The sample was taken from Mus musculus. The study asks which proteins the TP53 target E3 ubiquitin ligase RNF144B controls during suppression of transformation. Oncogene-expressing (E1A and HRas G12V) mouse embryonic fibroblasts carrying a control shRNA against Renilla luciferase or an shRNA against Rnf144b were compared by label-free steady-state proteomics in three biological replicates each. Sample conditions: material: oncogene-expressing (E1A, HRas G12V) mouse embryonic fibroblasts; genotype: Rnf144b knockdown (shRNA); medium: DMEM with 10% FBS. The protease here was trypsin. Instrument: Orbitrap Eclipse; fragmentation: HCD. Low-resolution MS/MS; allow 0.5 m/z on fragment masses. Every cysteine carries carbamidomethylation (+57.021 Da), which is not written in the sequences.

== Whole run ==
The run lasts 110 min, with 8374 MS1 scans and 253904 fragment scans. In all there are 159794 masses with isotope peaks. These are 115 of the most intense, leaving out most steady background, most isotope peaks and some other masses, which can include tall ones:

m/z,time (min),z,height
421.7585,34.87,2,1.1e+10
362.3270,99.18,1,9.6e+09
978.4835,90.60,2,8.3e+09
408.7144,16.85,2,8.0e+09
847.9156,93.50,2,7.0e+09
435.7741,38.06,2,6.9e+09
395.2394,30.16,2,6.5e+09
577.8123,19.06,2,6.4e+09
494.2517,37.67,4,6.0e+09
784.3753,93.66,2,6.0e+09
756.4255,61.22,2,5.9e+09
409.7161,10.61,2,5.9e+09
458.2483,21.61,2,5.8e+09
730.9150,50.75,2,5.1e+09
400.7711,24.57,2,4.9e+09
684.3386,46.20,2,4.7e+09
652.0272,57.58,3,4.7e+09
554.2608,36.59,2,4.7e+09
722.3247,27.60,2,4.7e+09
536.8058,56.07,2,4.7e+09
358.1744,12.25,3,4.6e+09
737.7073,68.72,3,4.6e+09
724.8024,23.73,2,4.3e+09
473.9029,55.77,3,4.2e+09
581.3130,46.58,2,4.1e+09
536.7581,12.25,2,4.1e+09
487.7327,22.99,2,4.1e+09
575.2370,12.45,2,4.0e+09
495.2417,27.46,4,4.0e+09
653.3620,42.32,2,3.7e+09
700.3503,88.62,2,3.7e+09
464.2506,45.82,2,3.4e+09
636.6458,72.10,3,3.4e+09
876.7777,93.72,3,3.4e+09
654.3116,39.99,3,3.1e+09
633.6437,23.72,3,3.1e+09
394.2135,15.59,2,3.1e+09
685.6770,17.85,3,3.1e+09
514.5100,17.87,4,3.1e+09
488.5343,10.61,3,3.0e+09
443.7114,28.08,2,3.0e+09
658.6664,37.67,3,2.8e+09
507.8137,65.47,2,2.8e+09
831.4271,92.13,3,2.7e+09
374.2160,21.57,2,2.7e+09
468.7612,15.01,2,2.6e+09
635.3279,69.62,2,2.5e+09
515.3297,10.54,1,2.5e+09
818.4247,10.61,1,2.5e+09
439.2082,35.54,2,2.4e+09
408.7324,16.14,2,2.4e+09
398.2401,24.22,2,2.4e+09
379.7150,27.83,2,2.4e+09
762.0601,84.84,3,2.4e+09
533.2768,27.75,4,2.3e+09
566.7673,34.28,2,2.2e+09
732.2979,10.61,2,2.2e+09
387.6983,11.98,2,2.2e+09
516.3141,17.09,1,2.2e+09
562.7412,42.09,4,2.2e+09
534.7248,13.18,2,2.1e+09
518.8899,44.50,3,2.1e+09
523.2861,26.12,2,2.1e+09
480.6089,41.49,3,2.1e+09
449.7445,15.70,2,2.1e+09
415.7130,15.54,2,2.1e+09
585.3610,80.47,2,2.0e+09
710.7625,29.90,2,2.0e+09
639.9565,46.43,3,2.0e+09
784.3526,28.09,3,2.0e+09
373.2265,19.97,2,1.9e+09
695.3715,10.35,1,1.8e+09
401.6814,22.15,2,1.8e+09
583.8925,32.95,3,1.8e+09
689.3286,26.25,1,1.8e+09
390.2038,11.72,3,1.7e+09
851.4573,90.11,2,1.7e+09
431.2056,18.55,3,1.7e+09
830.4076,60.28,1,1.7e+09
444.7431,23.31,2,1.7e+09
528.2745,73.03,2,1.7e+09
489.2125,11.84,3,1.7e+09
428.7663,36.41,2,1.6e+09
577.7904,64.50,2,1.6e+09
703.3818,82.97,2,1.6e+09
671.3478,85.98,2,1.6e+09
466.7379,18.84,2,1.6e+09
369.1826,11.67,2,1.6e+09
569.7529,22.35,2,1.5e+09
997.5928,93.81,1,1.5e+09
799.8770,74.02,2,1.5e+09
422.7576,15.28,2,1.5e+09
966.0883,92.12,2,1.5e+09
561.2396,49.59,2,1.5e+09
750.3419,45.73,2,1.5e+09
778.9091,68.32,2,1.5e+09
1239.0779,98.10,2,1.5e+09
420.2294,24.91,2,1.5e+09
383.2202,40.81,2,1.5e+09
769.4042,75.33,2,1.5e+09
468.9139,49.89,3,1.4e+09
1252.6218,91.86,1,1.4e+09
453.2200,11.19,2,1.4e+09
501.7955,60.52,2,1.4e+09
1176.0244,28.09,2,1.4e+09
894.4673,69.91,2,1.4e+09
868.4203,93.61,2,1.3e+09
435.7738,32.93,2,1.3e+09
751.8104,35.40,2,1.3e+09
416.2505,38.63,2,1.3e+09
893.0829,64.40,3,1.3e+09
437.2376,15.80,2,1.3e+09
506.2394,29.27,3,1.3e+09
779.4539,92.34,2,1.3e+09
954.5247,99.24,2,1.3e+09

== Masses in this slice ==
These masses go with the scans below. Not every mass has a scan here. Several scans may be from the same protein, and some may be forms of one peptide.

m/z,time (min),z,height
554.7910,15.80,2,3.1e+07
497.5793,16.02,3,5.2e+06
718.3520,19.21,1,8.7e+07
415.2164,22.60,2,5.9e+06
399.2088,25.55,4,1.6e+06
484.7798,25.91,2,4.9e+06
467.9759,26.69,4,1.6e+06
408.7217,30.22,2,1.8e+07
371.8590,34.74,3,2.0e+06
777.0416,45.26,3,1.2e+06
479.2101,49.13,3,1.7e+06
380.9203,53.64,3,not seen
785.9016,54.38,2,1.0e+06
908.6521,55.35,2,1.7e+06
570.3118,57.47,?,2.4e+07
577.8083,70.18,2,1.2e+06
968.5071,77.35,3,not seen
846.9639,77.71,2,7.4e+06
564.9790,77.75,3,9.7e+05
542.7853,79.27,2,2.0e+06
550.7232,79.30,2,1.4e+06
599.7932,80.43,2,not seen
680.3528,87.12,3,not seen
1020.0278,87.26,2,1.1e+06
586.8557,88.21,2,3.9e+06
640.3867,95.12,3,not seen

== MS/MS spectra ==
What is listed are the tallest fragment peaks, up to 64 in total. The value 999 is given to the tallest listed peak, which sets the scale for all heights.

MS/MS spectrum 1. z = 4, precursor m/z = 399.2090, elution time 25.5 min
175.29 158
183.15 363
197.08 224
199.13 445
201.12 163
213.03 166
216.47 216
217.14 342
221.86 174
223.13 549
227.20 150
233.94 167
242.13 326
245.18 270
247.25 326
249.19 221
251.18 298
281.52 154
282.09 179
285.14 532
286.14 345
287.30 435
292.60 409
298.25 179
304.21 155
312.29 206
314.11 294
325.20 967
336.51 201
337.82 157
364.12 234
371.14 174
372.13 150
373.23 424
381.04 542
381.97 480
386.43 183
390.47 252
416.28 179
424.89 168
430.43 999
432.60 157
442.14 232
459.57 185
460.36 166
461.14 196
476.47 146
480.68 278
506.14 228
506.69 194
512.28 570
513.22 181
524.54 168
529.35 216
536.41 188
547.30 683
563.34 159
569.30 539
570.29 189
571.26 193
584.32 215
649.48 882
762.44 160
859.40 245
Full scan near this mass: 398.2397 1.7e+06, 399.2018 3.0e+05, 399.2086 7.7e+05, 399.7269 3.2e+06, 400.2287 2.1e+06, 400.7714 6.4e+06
Proposed sequence: PFQSSSTPLHLSHR
Estimated confidence: near certain, 99%
Close rivals: none found
Identified fragments:
* 175.29 = y1
* 217.14 = a2
* 227.20 = b2-H2O
* 245.18 = b2
* 287.30 = y7 3+
* 312.29 = y2
* 325.20 = y5 2+
* 373.23 = b3
* 430.43 = y7 2+
* 512.28 = y4
* 513.22 = y4 iso1
* 524.54 = y9 2+
* 547.30 = b5
* 649.48 = y5
* 762.44 = y6

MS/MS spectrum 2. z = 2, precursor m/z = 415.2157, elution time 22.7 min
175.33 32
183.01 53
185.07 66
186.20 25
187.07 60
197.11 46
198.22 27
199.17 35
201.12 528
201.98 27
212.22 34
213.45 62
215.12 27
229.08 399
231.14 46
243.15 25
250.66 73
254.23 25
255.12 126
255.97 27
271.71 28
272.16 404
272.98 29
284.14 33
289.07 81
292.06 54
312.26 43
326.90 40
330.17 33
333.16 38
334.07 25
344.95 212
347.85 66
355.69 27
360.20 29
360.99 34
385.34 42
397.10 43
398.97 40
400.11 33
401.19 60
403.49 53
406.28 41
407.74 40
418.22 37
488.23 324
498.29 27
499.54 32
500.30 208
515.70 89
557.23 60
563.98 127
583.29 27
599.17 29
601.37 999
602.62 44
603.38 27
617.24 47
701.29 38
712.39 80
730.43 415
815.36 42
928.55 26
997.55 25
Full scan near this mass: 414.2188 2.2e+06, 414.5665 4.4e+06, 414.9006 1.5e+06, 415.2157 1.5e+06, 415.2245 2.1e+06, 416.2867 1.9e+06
Proposed sequence: VETPMPR
Estimated confidence: near certain, 99%
Close rivals: none found
Identified fragments:
* 201.12 = a2
* 229.08 = b2
* 254.23 = y2-H2O
* 255.12 = y2-NH3
* 272.16 = y2
* 312.26 = b3-H2O
* 330.17 = b3
* 385.34 = y3-H2O
* 500.30 = y4
* 583.29 = y5-H2O
* 601.37 = y5
* 712.39 = y6-H2O
* 730.43 = y6

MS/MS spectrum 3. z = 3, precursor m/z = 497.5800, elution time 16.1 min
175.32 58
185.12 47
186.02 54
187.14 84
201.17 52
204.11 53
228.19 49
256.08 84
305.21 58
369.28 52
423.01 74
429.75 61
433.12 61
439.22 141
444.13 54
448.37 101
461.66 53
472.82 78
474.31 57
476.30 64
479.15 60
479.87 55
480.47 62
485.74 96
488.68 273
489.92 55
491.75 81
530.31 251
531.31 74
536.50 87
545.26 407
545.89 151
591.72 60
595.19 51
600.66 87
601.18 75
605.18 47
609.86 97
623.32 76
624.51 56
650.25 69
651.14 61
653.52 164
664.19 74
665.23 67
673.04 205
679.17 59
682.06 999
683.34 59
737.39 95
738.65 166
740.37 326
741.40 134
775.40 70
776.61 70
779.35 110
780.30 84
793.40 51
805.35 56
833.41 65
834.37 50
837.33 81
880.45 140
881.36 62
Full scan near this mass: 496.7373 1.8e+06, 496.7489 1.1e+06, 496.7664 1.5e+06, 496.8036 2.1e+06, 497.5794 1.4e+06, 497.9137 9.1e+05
Proposed sequence: GAGSEPDHPLPQGTK
Estimated confidence: near certain, 99%
Close rivals: none found
Identified fragments:
* 186.02 = b3
* 305.21 = y3
* 433.12 = y4
* 439.22 = y8 2+
* 491.75 = p-H2O 3+
* 530.31 = y5
* 531.31 = y5 iso1
* 536.50 = y10-H2O 2+
* 545.26 = y10 2+
* 609.86 = y11 2+
* 653.52 = y12 2+
* 673.04 = b14 2+ or y13-H2O 2+
* 682.06 = y13 2+
* 740.37 = y7
* 741.40 = y7 iso1

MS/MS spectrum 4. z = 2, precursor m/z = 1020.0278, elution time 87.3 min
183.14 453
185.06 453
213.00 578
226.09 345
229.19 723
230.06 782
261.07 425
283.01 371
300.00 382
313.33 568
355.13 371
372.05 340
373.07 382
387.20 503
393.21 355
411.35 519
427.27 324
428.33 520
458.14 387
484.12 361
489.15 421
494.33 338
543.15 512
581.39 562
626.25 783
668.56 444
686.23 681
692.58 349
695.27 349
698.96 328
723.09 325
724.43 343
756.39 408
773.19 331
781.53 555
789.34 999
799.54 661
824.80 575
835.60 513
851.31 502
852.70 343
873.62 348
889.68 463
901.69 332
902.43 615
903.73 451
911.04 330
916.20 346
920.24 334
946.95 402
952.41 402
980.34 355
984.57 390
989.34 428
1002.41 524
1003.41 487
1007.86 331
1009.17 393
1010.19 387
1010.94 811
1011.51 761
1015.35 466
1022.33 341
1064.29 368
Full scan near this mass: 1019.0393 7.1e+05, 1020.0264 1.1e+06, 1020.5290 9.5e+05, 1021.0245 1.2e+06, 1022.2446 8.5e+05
Proposed sequence: SPDTGLDLPQLLYHVENK
Estimated confidence: near certain, 99%
Close rivals: none found
Identified fragments:
* 185.06 = b2
* 261.07 = y2
* 300.00 = b3
* 458.14 = b5
* 489.15 = y4
* 626.25 = y5
* 686.23 = b7
* 789.34 = y6
* 902.43 = y7
* 1010.94 = p-H2O 2+

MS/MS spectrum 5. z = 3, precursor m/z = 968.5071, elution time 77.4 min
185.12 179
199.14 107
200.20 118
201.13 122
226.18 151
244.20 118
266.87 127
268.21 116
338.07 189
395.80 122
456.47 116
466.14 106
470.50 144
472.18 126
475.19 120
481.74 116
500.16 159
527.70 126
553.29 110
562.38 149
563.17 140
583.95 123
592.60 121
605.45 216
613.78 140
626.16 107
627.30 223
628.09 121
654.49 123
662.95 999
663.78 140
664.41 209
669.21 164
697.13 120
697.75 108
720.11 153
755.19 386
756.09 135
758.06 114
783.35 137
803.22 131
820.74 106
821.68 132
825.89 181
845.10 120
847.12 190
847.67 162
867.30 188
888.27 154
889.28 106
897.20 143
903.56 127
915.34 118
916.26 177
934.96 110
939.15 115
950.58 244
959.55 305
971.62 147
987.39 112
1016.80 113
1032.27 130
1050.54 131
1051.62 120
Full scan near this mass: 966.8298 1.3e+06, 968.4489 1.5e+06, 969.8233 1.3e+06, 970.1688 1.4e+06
Proposed sequence: AEHHSLAGHLAEALAGPGPVAGVELLEEK picked at isotope +1
Estimated confidence: near certain, 99%
Close rivals: none found
Identified fragments:
* 201.13 = b2
* 338.07 = b3
* 475.19 = b4
* 627.30 = b12 2+
* 662.95 = b13 2+
* 697.75 = y14 2+
* 755.19 = b15 2+
* 783.35 = b16 2+
* 803.22 = b8
* 987.39 = y9
* 1050.54 = y21 2+

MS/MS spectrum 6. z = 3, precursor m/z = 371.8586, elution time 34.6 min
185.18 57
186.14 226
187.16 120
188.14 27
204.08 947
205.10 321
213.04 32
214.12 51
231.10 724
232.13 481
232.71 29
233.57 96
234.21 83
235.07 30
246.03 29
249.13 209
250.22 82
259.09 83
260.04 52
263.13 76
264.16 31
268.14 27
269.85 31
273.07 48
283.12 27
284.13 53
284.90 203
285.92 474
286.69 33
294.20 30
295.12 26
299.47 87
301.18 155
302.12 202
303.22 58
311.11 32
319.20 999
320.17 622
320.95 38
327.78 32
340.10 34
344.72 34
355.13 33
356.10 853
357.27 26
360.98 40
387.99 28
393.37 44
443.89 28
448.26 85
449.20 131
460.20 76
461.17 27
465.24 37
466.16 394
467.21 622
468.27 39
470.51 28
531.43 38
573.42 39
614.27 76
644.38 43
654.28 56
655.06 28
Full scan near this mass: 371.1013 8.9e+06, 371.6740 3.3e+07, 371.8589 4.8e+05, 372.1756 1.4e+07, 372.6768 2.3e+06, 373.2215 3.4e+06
Proposed sequence: ALSGMGHVWR
Estimated confidence: near certain, 99%
Close rivals: none found
Identified fragments:
* 185.18 = b2
* 231.10 = b5 2+ or y3 2+
* 259.09 = b6 2+
* 299.47 = y4 2+
* 301.18 = a4

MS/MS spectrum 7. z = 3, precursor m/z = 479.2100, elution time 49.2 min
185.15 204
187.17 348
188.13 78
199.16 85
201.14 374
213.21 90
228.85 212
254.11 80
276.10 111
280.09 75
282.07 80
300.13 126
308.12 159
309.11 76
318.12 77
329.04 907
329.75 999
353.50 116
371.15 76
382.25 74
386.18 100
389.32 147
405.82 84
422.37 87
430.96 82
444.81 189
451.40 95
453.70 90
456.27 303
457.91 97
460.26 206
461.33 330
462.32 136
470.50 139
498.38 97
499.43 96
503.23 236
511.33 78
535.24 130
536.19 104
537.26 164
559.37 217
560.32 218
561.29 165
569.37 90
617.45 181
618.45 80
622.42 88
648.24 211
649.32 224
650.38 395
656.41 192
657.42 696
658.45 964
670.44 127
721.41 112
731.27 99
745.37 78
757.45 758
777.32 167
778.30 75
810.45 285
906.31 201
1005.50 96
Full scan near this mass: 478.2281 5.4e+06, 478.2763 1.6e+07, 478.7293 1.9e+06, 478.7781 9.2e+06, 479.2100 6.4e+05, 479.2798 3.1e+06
Proposed sequence: DSDLVEAFHCDK
Estimated confidence: very likely, 90%
Close rivals: none found
Identified fragments:
* 280.09 = y4 2+
* 300.13 = b3-H2O
* 318.12 = b3
* 389.32 = y6 2+
* 453.70 = y7 2+
* 503.23 = y8 2+
* 559.37 = y4
* 617.45 = y10 2+
* 777.32 = y6
* 778.30 = y6 iso1
* 906.31 = y7
* 1005.50 = y8

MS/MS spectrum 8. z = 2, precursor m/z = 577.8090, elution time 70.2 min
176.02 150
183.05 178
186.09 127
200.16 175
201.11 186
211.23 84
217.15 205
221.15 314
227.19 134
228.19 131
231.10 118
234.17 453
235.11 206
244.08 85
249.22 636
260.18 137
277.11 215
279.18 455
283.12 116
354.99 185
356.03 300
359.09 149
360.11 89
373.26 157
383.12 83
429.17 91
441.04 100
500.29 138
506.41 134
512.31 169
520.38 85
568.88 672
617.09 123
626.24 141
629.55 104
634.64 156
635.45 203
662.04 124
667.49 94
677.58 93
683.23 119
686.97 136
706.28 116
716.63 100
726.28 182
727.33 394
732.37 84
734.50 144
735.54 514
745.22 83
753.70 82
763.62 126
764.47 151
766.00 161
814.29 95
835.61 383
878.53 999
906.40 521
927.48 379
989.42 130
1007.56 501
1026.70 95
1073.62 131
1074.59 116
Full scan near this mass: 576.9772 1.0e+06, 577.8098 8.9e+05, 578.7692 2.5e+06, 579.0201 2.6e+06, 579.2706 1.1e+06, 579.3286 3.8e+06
Proposed sequence: FTAAEFEVLK
Estimated confidence: near certain, 99%
Close rivals: none found
Identified fragments:
* 221.15 = a2
* 231.10 = b2-H2O
* 249.22 = b2
* 260.18 = y2
* 373.26 = b4-H2O
* 520.38 = b5
* 568.88 = p-H2O 2+
* 635.45 = y5
* 667.49 = b6
* 764.47 = y6
* 835.61 = y7
* 906.40 = y8
* 1007.56 = y9

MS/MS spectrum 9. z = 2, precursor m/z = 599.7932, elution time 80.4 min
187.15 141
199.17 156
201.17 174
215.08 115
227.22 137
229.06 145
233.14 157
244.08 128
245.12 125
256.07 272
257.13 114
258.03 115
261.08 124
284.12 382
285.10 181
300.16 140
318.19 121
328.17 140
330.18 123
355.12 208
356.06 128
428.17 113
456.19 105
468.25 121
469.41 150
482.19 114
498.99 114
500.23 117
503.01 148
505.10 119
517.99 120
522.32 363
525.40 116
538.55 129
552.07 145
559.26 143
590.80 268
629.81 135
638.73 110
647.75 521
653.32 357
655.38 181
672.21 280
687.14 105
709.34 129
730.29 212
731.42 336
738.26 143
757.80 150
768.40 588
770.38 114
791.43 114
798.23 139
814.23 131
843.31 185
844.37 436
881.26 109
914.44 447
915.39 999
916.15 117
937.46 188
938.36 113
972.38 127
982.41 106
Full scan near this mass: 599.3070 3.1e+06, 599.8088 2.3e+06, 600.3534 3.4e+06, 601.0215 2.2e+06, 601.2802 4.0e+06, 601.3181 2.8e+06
Proposed sequence: ESTLDMFLSR
Estimated confidence: near certain, 99%
Close rivals: none found
Identified fragments:
* 199.17 = b2-H2O
* 300.16 = b3-H2O
* 318.19 = b3
* 522.32 = y4
* 590.80 = p-H2O 2+
* 653.32 = y5
* 768.40 = y6
* 937.46 = b8
* 938.36 = b8 iso1
* 982.41 = y8

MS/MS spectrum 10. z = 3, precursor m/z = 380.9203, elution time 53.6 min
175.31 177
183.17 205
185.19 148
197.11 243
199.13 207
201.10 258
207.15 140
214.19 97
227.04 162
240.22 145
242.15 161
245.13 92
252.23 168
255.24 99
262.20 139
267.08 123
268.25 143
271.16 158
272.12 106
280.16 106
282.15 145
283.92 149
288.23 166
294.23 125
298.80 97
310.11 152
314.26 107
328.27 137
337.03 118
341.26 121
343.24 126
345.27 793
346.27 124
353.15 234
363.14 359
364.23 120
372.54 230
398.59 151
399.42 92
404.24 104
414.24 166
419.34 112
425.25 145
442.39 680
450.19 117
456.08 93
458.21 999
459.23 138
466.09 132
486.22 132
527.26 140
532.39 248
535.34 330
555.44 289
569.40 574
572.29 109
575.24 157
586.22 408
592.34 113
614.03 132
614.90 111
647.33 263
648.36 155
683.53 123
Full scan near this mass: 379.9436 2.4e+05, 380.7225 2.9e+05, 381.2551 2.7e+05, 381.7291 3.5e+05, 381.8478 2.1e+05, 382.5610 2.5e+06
Proposed sequence: KLTVLQLGIR
Estimated confidence: near certain, 99%
Close rivals: none found
Identified fragments:
* 175.31 = y1
* 214.19 = a2
* 242.15 = b2
* 288.23 = y2
* 343.24 = b3
* 345.27 = y3
* 442.39 = b4
* 458.21 = y4
* 459.23 = y4 iso1
* 555.44 = b5
* 586.22 = y5
* 683.53 = b6

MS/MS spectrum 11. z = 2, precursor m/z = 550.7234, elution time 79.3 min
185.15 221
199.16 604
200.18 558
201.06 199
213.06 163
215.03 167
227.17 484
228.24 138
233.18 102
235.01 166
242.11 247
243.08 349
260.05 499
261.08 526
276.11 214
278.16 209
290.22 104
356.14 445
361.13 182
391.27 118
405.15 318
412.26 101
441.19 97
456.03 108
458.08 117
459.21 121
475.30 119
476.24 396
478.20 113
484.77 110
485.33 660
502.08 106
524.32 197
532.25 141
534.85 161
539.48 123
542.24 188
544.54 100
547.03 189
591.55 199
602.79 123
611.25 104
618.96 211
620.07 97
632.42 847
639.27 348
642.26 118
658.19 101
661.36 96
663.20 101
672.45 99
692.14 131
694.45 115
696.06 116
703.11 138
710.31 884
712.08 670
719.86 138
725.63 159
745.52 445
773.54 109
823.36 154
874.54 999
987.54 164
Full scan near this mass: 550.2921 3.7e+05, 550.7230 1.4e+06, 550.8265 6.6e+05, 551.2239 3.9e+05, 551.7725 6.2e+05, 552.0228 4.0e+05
Proposed sequence: DCEAYALQM
Estimated confidence: near certain, 99%
Close rivals: none found
Identified fragments:
* 276.11 = b2
* 278.16 = y2
* 391.27 = y3
* 405.15 = b3
* 476.24 = b4
* 611.25 = a5
* 639.27 = b5
* 710.31 = b6
* 823.36 = b7

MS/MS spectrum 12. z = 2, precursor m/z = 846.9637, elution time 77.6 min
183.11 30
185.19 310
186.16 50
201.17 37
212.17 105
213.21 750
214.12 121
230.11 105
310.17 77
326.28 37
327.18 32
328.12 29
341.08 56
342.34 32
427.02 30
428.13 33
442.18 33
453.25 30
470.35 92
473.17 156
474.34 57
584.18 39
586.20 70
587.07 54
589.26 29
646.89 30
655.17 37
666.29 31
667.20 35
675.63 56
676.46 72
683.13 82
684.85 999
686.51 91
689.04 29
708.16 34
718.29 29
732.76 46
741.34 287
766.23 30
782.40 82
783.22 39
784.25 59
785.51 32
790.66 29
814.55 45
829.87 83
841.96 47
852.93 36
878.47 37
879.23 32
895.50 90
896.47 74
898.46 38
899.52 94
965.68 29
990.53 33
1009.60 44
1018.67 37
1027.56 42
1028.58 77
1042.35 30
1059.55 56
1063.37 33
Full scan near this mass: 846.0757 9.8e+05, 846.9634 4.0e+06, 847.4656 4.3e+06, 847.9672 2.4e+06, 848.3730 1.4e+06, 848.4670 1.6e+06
Proposed sequence: IVIPNEENVVIYYK
Estimated confidence: near certain, 99%
Close rivals: none found
Identified fragments:
* 185.19 = a2
* 213.21 = b2
* 310.17 = y2
* 326.28 = b3
* 473.17 = y3
* 474.34 = y3 iso1
* 586.20 = y4
* 666.29 = b6
* 741.34 = y12 2+
* 898.46 = y7
* 990.53 = b9-H2O
* 1009.60 = y8-H2O
* 1027.56 = y8

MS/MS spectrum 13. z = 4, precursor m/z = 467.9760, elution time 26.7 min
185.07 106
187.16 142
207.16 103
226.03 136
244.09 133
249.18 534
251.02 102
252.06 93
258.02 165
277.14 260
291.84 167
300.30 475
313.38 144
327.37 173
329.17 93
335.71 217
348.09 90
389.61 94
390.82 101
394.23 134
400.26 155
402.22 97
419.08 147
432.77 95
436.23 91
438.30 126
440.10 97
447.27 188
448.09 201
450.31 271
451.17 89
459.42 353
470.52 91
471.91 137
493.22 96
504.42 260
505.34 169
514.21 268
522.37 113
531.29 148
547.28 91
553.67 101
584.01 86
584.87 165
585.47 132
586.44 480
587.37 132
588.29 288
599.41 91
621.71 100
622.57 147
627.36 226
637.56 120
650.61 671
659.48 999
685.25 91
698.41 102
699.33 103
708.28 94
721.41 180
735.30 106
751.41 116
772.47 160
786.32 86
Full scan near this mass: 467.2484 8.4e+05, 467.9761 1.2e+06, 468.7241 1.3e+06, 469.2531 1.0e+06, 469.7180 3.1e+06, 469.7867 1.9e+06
Proposed sequence: YVHNLAYDDKPDYQK
Estimated confidence: near certain, 99%
Close rivals: none found
Identified fragments:
* 400.26 = b3
* 438.30 = y3
* 447.27 = y7 2+
* 514.21 = b4
* 586.44 = y9 2+
* 627.36 = b5
* 650.61 = y5 or b11-NH3 2+
* 698.41 = b6
* 735.30 = y12 2+

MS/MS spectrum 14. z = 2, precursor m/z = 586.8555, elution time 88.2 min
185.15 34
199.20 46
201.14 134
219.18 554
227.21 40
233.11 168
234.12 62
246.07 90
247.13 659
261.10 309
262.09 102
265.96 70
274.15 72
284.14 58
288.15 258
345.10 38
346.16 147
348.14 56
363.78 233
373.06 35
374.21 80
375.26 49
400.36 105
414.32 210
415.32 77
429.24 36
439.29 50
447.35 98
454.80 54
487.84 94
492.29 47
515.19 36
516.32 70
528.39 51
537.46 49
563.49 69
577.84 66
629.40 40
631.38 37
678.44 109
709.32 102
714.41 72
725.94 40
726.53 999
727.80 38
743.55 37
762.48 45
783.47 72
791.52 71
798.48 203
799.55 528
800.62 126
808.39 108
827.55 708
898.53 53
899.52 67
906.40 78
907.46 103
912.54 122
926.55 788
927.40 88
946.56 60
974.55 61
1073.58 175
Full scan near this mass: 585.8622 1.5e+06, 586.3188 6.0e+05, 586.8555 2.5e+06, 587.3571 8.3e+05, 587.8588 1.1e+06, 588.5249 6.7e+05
Proposed sequence: VFVTPLIDLR
Estimated confidence: near certain, 99%
Close rivals: none found
Identified fragments:
* 219.18 = a2
* 247.13 = b2
* 288.15 = y2
* 346.16 = b3
* 363.78 = y6 2+
* 414.32 = y7 2+
* 429.24 = b4-H2O
* 447.35 = b4
* 516.32 = y4
* 537.46 = y9 2+
* 577.84 = p-H2O 2+
* 709.32 = y6-NH3
* 726.53 = y6
* 827.55 = y7
* 926.55 = y8
* 927.40 = y8 iso1
* 1073.58 = y9

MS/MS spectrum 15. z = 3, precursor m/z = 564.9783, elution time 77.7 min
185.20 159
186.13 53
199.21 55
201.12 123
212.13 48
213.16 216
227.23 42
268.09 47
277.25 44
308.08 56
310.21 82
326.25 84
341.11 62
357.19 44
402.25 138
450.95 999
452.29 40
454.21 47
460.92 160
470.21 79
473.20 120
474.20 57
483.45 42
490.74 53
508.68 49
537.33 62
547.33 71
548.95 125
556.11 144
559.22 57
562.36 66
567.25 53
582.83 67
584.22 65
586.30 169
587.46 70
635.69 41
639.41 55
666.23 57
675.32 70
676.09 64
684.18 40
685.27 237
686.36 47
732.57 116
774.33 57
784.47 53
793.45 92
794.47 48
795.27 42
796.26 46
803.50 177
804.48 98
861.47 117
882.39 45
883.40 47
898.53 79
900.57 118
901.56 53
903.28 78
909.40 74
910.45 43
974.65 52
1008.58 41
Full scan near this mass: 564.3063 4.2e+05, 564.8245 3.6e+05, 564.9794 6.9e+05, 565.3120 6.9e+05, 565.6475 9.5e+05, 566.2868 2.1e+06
Same neutral mass as scan 12, in a different charge state and at about the same time. Recurring here: that scan's b2, b3, y2, y3, y4 and y7.
Proposed sequence: IVIPNEENVVIYYK
Estimated confidence: near certain, 99%
Close rivals: none found
Identified fragments:
* 185.20 = a2
* 213.16 = b2
* 310.21 = y2
* 326.25 = b3
* 473.20 = y3
* 537.33 = b5
* 586.30 = y4
* 587.46 = y4 iso1
* 685.27 = y5
* 686.36 = y5 iso1
* 784.47 = y6
* 898.53 = y7
* 909.40 = b8
* 910.45 = b8 iso1
* 1008.58 = b9

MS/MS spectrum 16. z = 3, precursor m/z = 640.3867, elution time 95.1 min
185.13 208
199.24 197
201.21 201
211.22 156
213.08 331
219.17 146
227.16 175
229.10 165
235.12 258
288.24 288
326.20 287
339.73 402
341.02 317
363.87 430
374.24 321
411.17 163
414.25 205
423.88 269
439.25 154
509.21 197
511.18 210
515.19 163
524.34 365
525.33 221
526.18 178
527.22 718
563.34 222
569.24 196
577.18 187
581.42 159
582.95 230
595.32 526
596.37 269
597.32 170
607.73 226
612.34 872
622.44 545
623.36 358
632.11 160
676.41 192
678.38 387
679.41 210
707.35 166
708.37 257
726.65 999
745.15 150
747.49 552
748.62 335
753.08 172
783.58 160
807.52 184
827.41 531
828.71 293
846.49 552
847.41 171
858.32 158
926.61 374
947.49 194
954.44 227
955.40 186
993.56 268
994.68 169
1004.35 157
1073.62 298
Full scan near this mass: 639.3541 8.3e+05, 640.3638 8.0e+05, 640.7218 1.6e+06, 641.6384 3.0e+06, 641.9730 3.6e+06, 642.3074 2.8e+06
Against scan 14, this peptide measures about 746.44 Da heavier. Recurring here: scan 14's y2, y6 2+, y7, y7 2+, y8 and y9. Shifted by that mass: scan 14's b2 to 993.56 (b9 here).
Proposed sequence: HQALLLAVFVTPLIDLR
Estimated confidence: near certain, 99%
Close rivals: none found
Identified fragments:
* 288.24 = y2
* 363.87 = y6 2+
* 374.24 = b7 2+
* 414.25 = y7 2+
* 423.88 = b8 2+
* 563.34 = b5
* 612.34 = y5-NH3
* 622.44 = y11 2+
* 676.41 = b6
* 726.65 = y6 or y13-H2O 2+
* 747.49 = b7
* 748.62 = b7 iso1
* 807.52 = b15-H2O 2+
* 827.41 = y7
* 846.49 = b8
* 847.41 = b8 iso1
* 926.61 = y8
* 993.56 = b9
* 994.68 = b9 iso1
* 1073.62 = y9

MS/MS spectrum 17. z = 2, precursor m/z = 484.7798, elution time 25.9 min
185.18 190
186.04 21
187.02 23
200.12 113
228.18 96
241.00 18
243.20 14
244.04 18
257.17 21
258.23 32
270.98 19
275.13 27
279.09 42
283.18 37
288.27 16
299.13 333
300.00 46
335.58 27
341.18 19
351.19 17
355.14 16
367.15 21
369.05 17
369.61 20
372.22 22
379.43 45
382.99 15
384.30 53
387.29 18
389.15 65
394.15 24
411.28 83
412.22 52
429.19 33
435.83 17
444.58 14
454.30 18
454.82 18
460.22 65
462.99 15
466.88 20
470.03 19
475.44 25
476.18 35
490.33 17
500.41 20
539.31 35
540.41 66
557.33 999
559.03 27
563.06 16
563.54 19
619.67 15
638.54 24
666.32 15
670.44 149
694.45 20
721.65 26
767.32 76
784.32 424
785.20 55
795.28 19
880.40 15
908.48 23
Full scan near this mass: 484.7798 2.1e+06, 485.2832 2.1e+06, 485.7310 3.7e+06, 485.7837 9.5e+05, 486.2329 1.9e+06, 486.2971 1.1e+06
Proposed sequence: ALNLPANQK
Estimated confidence: near certain, 99%
Close rivals: none found
Identified fragments:
* 185.18 = b2
* 257.17 = y2-H2O
* 275.13 = y2
* 279.09 = y5 2+
* 299.13 = b3
* 372.22 = y3-NH3
* 389.15 = y3
* 394.15 = b4-H2O
* 412.22 = b4
* 460.22 = y4
* 539.31 = y5-H2O
* 557.33 = y5
* 670.44 = y6
* 694.45 = b7
* 767.32 = y7-NH3
* 784.32 = y7
* 785.20 = y7 iso1

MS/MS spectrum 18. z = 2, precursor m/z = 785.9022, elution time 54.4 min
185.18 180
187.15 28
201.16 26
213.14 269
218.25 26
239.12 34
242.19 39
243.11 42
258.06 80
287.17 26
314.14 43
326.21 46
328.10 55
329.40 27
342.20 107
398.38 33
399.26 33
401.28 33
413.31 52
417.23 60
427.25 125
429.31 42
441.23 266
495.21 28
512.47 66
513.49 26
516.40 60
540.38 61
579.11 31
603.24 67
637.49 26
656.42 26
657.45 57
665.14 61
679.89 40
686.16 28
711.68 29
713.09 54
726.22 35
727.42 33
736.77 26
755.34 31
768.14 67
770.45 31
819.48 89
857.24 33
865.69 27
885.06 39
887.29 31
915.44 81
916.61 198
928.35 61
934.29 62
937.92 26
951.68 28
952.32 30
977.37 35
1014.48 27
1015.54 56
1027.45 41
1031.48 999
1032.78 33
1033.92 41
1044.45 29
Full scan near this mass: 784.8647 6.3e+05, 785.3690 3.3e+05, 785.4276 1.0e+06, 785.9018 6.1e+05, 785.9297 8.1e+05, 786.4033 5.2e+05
Proposed sequence: VLLDVPDSEGEAQAK
Estimated confidence: near certain, 99%
Close rivals: none found
Identified fragments:
* 185.18 = a2
* 201.16 = y2-NH3
* 213.14 = b2
* 218.25 = y2
* 326.21 = b3
* 413.31 = a4
* 417.23 = y4
* 441.23 = b4
* 540.38 = b5
* 603.24 = y6
* 637.49 = b6
* 819.48 = y8
* 1014.48 = y10-NH3
* 1031.48 = y10

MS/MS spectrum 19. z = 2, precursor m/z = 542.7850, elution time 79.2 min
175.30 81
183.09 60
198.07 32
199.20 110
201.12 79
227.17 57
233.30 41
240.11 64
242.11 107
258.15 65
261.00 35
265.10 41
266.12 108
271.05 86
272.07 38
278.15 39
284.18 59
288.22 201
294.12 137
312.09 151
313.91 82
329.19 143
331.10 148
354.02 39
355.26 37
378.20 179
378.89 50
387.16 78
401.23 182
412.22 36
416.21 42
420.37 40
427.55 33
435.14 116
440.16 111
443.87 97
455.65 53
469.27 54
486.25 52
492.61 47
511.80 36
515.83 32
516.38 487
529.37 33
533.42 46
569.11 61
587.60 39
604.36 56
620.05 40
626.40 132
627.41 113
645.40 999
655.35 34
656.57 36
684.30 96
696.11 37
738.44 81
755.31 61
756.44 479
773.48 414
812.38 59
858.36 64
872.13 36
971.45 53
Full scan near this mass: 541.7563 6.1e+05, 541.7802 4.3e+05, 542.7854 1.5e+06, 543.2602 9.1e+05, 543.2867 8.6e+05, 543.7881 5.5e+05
Proposed sequence: (pyro)-QSLQEDLLR
Estimated confidence: near certain, 99%
Close rivals: none found
Identified fragments:
* 175.30 = y1
* 199.20 = b2
* 284.18 = a3
* 288.22 = y2
* 294.12 = b3-H2O
* 312.09 = b3
* 378.20 = y6-H2O 2+
* 401.23 = y3
* 440.16 = b4
* 443.87 = y7 2+
* 516.38 = y4
* 645.40 = y5
* 684.30 = b6
* 756.44 = y6-NH3
* 773.48 = y6

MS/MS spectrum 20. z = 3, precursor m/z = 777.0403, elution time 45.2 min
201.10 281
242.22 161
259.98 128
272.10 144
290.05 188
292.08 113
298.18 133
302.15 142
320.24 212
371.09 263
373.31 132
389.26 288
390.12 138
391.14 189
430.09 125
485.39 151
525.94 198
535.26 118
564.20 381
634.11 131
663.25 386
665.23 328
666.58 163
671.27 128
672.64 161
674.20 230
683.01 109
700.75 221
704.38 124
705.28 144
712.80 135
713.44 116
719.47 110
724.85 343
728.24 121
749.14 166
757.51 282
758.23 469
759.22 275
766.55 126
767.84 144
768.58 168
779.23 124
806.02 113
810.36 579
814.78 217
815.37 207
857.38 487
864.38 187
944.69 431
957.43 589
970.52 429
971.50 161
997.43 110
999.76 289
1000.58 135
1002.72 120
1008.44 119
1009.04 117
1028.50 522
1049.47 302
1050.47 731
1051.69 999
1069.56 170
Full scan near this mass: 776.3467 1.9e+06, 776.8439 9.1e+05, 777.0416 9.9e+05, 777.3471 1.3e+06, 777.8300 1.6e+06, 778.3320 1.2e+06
Proposed sequence: EAIQCVDNN(deam)QSVLVSAHTSAGK
Estimated confidence: toss-up, 60%
Close rivals: EAIQCVDN(deam)NQSVLVSAHTSAGK (long shot, 30%); EAIQCVDNNQ(deam)SVLVSAHTSAGK (long shot, 5%)
Same sequence; the site is what is uncertain.
Identified fragments, taking the likeliest candidate:
* 201.10 = b2
* 535.26 = y11 2+
* 671.27 = y7
* 700.75 = y14 2+
* 757.51 = y15 2+
* 758.23 = y8
* 759.22 = y8 iso1
* 814.78 = y16 2+
* 857.38 = y9
* 864.38 = y17 2+
* 944.69 = y18 2+
* 970.52 = y10
* 971.50 = y10 iso1
* 1008.44 = y19 2+
* 1069.56 = y11

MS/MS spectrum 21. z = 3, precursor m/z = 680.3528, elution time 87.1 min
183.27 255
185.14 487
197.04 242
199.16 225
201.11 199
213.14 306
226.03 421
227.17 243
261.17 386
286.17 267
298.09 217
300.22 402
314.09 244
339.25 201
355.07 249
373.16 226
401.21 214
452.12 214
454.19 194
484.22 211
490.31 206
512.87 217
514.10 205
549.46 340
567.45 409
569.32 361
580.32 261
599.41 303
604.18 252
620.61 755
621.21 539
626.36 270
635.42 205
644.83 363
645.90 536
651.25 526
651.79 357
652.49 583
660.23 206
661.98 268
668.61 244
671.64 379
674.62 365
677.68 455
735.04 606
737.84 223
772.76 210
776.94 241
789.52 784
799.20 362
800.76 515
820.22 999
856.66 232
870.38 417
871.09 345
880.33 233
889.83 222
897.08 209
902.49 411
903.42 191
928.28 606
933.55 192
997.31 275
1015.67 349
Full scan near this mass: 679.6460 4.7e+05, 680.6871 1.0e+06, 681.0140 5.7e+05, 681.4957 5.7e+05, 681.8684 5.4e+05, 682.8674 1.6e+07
The same neutral mass as scan 4, at another charge and at about the same time. Shared peaks include scan 4's b2, b3, y2, y5, y6 and y7.
Proposed sequence: SPDTGLDLPQLLYHVENK
Estimated confidence: near certain, 99%
Close rivals: none found
Identified fragments:
* 185.14 = b2
* 261.17 = y2
* 300.22 = b3
* 373.16 = y3-NH3 or a4
* 401.21 = b4
* 452.12 = y11 3+ or y7 2+
* 512.87 = b10 2+
* 569.32 = b11 2+
* 621.21 = y10 2+
* 626.36 = y5
* 674.62 = p-H2O 3+
* 677.68 = y11 2+
* 735.04 = y12 2+
* 789.52 = y6
* 820.22 = y14 2+
* 870.38 = y15 2+
* 902.49 = y7
* 903.42 = y7 iso1
* 928.28 = y16 2+
* 1015.67 = y8

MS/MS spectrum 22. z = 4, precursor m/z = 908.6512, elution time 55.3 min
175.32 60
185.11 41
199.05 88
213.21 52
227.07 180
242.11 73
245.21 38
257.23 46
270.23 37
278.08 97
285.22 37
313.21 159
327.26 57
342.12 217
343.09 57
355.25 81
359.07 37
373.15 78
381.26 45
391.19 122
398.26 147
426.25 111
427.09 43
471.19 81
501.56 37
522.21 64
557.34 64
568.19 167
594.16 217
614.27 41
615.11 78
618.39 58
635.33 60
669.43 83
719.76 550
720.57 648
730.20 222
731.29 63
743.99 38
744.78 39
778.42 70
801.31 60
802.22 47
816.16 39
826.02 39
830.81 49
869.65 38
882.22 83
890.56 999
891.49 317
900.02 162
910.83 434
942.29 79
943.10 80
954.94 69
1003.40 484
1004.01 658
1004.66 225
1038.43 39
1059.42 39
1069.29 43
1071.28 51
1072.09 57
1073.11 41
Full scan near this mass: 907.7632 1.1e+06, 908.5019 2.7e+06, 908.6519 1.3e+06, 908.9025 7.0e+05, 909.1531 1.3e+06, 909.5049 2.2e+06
Proposed sequence: LAGLAPGDDDDDPDEEPEPEDPRAPSSQSAPSPEK picked at isotope +1
Estimated confidence: very likely, 90%
Close rivals: none found
Identified fragments:
* 185.11 = b2
* 242.11 = b3
* 355.25 = b4
* 373.15 = y3
* 398.26 = a5
* 426.25 = b5
* 427.09 = b5 iso1
* 557.34 = y5
* 594.16 = y17 3+
* 669.43 = y19 3+
* 719.76 = y14 2+
* 890.56 = y17 2+
* 954.94 = y18 2+
* 1003.40 = y19 2+

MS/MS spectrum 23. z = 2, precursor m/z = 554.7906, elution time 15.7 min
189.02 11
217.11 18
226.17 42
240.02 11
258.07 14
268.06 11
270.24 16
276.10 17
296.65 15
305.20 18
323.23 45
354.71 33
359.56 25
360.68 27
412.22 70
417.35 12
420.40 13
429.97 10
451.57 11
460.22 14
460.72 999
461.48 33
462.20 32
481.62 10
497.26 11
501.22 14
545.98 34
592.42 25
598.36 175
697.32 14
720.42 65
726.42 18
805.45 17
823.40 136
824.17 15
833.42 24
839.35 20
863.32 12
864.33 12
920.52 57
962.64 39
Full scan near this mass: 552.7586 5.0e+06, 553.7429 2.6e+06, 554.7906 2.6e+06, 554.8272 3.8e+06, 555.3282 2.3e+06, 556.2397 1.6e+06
Proposed sequence: MGSLLM(ox)ALEK
Estimated confidence: near certain, 99%
Close rivals: none found
Identified fragments:
* 360.68 = y6 2+
* 460.72 = y8 2+
* 545.98 = p-H2O 2+
* 920.52 = y8
* 962.64 = b9

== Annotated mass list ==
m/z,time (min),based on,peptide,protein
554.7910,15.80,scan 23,MGSLLM(ox)ALEK,Timmdc1
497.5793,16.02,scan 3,GAGSEPDHPLPQGTK,Gins3
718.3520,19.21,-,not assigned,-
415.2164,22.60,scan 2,VETPMPR,Gins3
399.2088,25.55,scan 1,PFQSSSTPLHLSHR,Wdhd1
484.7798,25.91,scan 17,ALNLPANQK,Wdhd1
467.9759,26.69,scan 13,YVHNLAYDDKPDYQK,Vrk2
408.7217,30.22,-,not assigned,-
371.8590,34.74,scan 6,ALSGMGHVWR,Thumpd3
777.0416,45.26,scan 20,EAIQCVDNN(deam)QSVLVSAHTSAGK (site uncertain),Mtrex
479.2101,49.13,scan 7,DSDLVEAFHCDK,Rad1
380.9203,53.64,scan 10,KLTVLQLGIR,Vrk2
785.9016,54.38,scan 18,VLLDVPDSEGEAQAK,Hsd17b10
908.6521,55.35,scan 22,LAGLAPGDDDDDPDEEPEPEDPRAPSSQSAPSPEK picked at isotope +1,Dhrs13
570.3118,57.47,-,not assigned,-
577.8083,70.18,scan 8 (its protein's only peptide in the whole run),FTAAEFEVLK,Ift52 (rests on one peptide)
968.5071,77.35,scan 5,AEHHSLAGHLAEALAGPGPVAGVELLEEK picked at isotope +1,Klc3
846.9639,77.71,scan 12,IVIPNEENVVIYYK,Mtrex
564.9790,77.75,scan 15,IVIPNEENVVIYYK,Mtrex
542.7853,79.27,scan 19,(pyro)-QSLQEDLLR,Msh2
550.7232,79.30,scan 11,DCEAYALQM,Mtrex
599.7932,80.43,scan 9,ESTLDMFLSR,Thada
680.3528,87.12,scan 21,SPDTGLDLPQLLYHVENK,Inpp1
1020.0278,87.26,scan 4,SPDTGLDLPQLLYHVENK,Inpp1
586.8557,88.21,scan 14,VFVTPLIDLR,Msh2
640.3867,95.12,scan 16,HQALLLAVFVTPLIDLR,Msh2

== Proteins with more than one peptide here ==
- Scans 1 and 17: 2 peptides of WD repeat and HMG-box DNA-binding protein 1 (Wdhd1, P59328). These scans cover residues 425-438 and 1101-1109 of its 1117 residues.
- Scans 2 and 3: 2 peptides of DNA replication complex GINS protein PSF3 (Gins3, Q9CY94). These scans cover residues 36-42 and 51-65 of its 216 residues.
- Scans 10 and 13: 2 peptides of Serine/threonine-protein kinase VRK2 (Vrk2, Q8BN21). These scans cover residues 140-149 and 294-308 of its 503 residues.
- Scans 11, 12, 15 and 20: 3 peptides of Exosome RNA helicase MTR4 (Mtrex, Q9CZU3). These scans cover residues 144-165, 396-404 and 613-626 of its 1040 residues.
- Scans 14, 16 and 19: 3 peptides of DNA mismatch repair protein Msh2 (Msh2, P43247). These scans cover residues 374-382 and 428-444 of its 935 residues.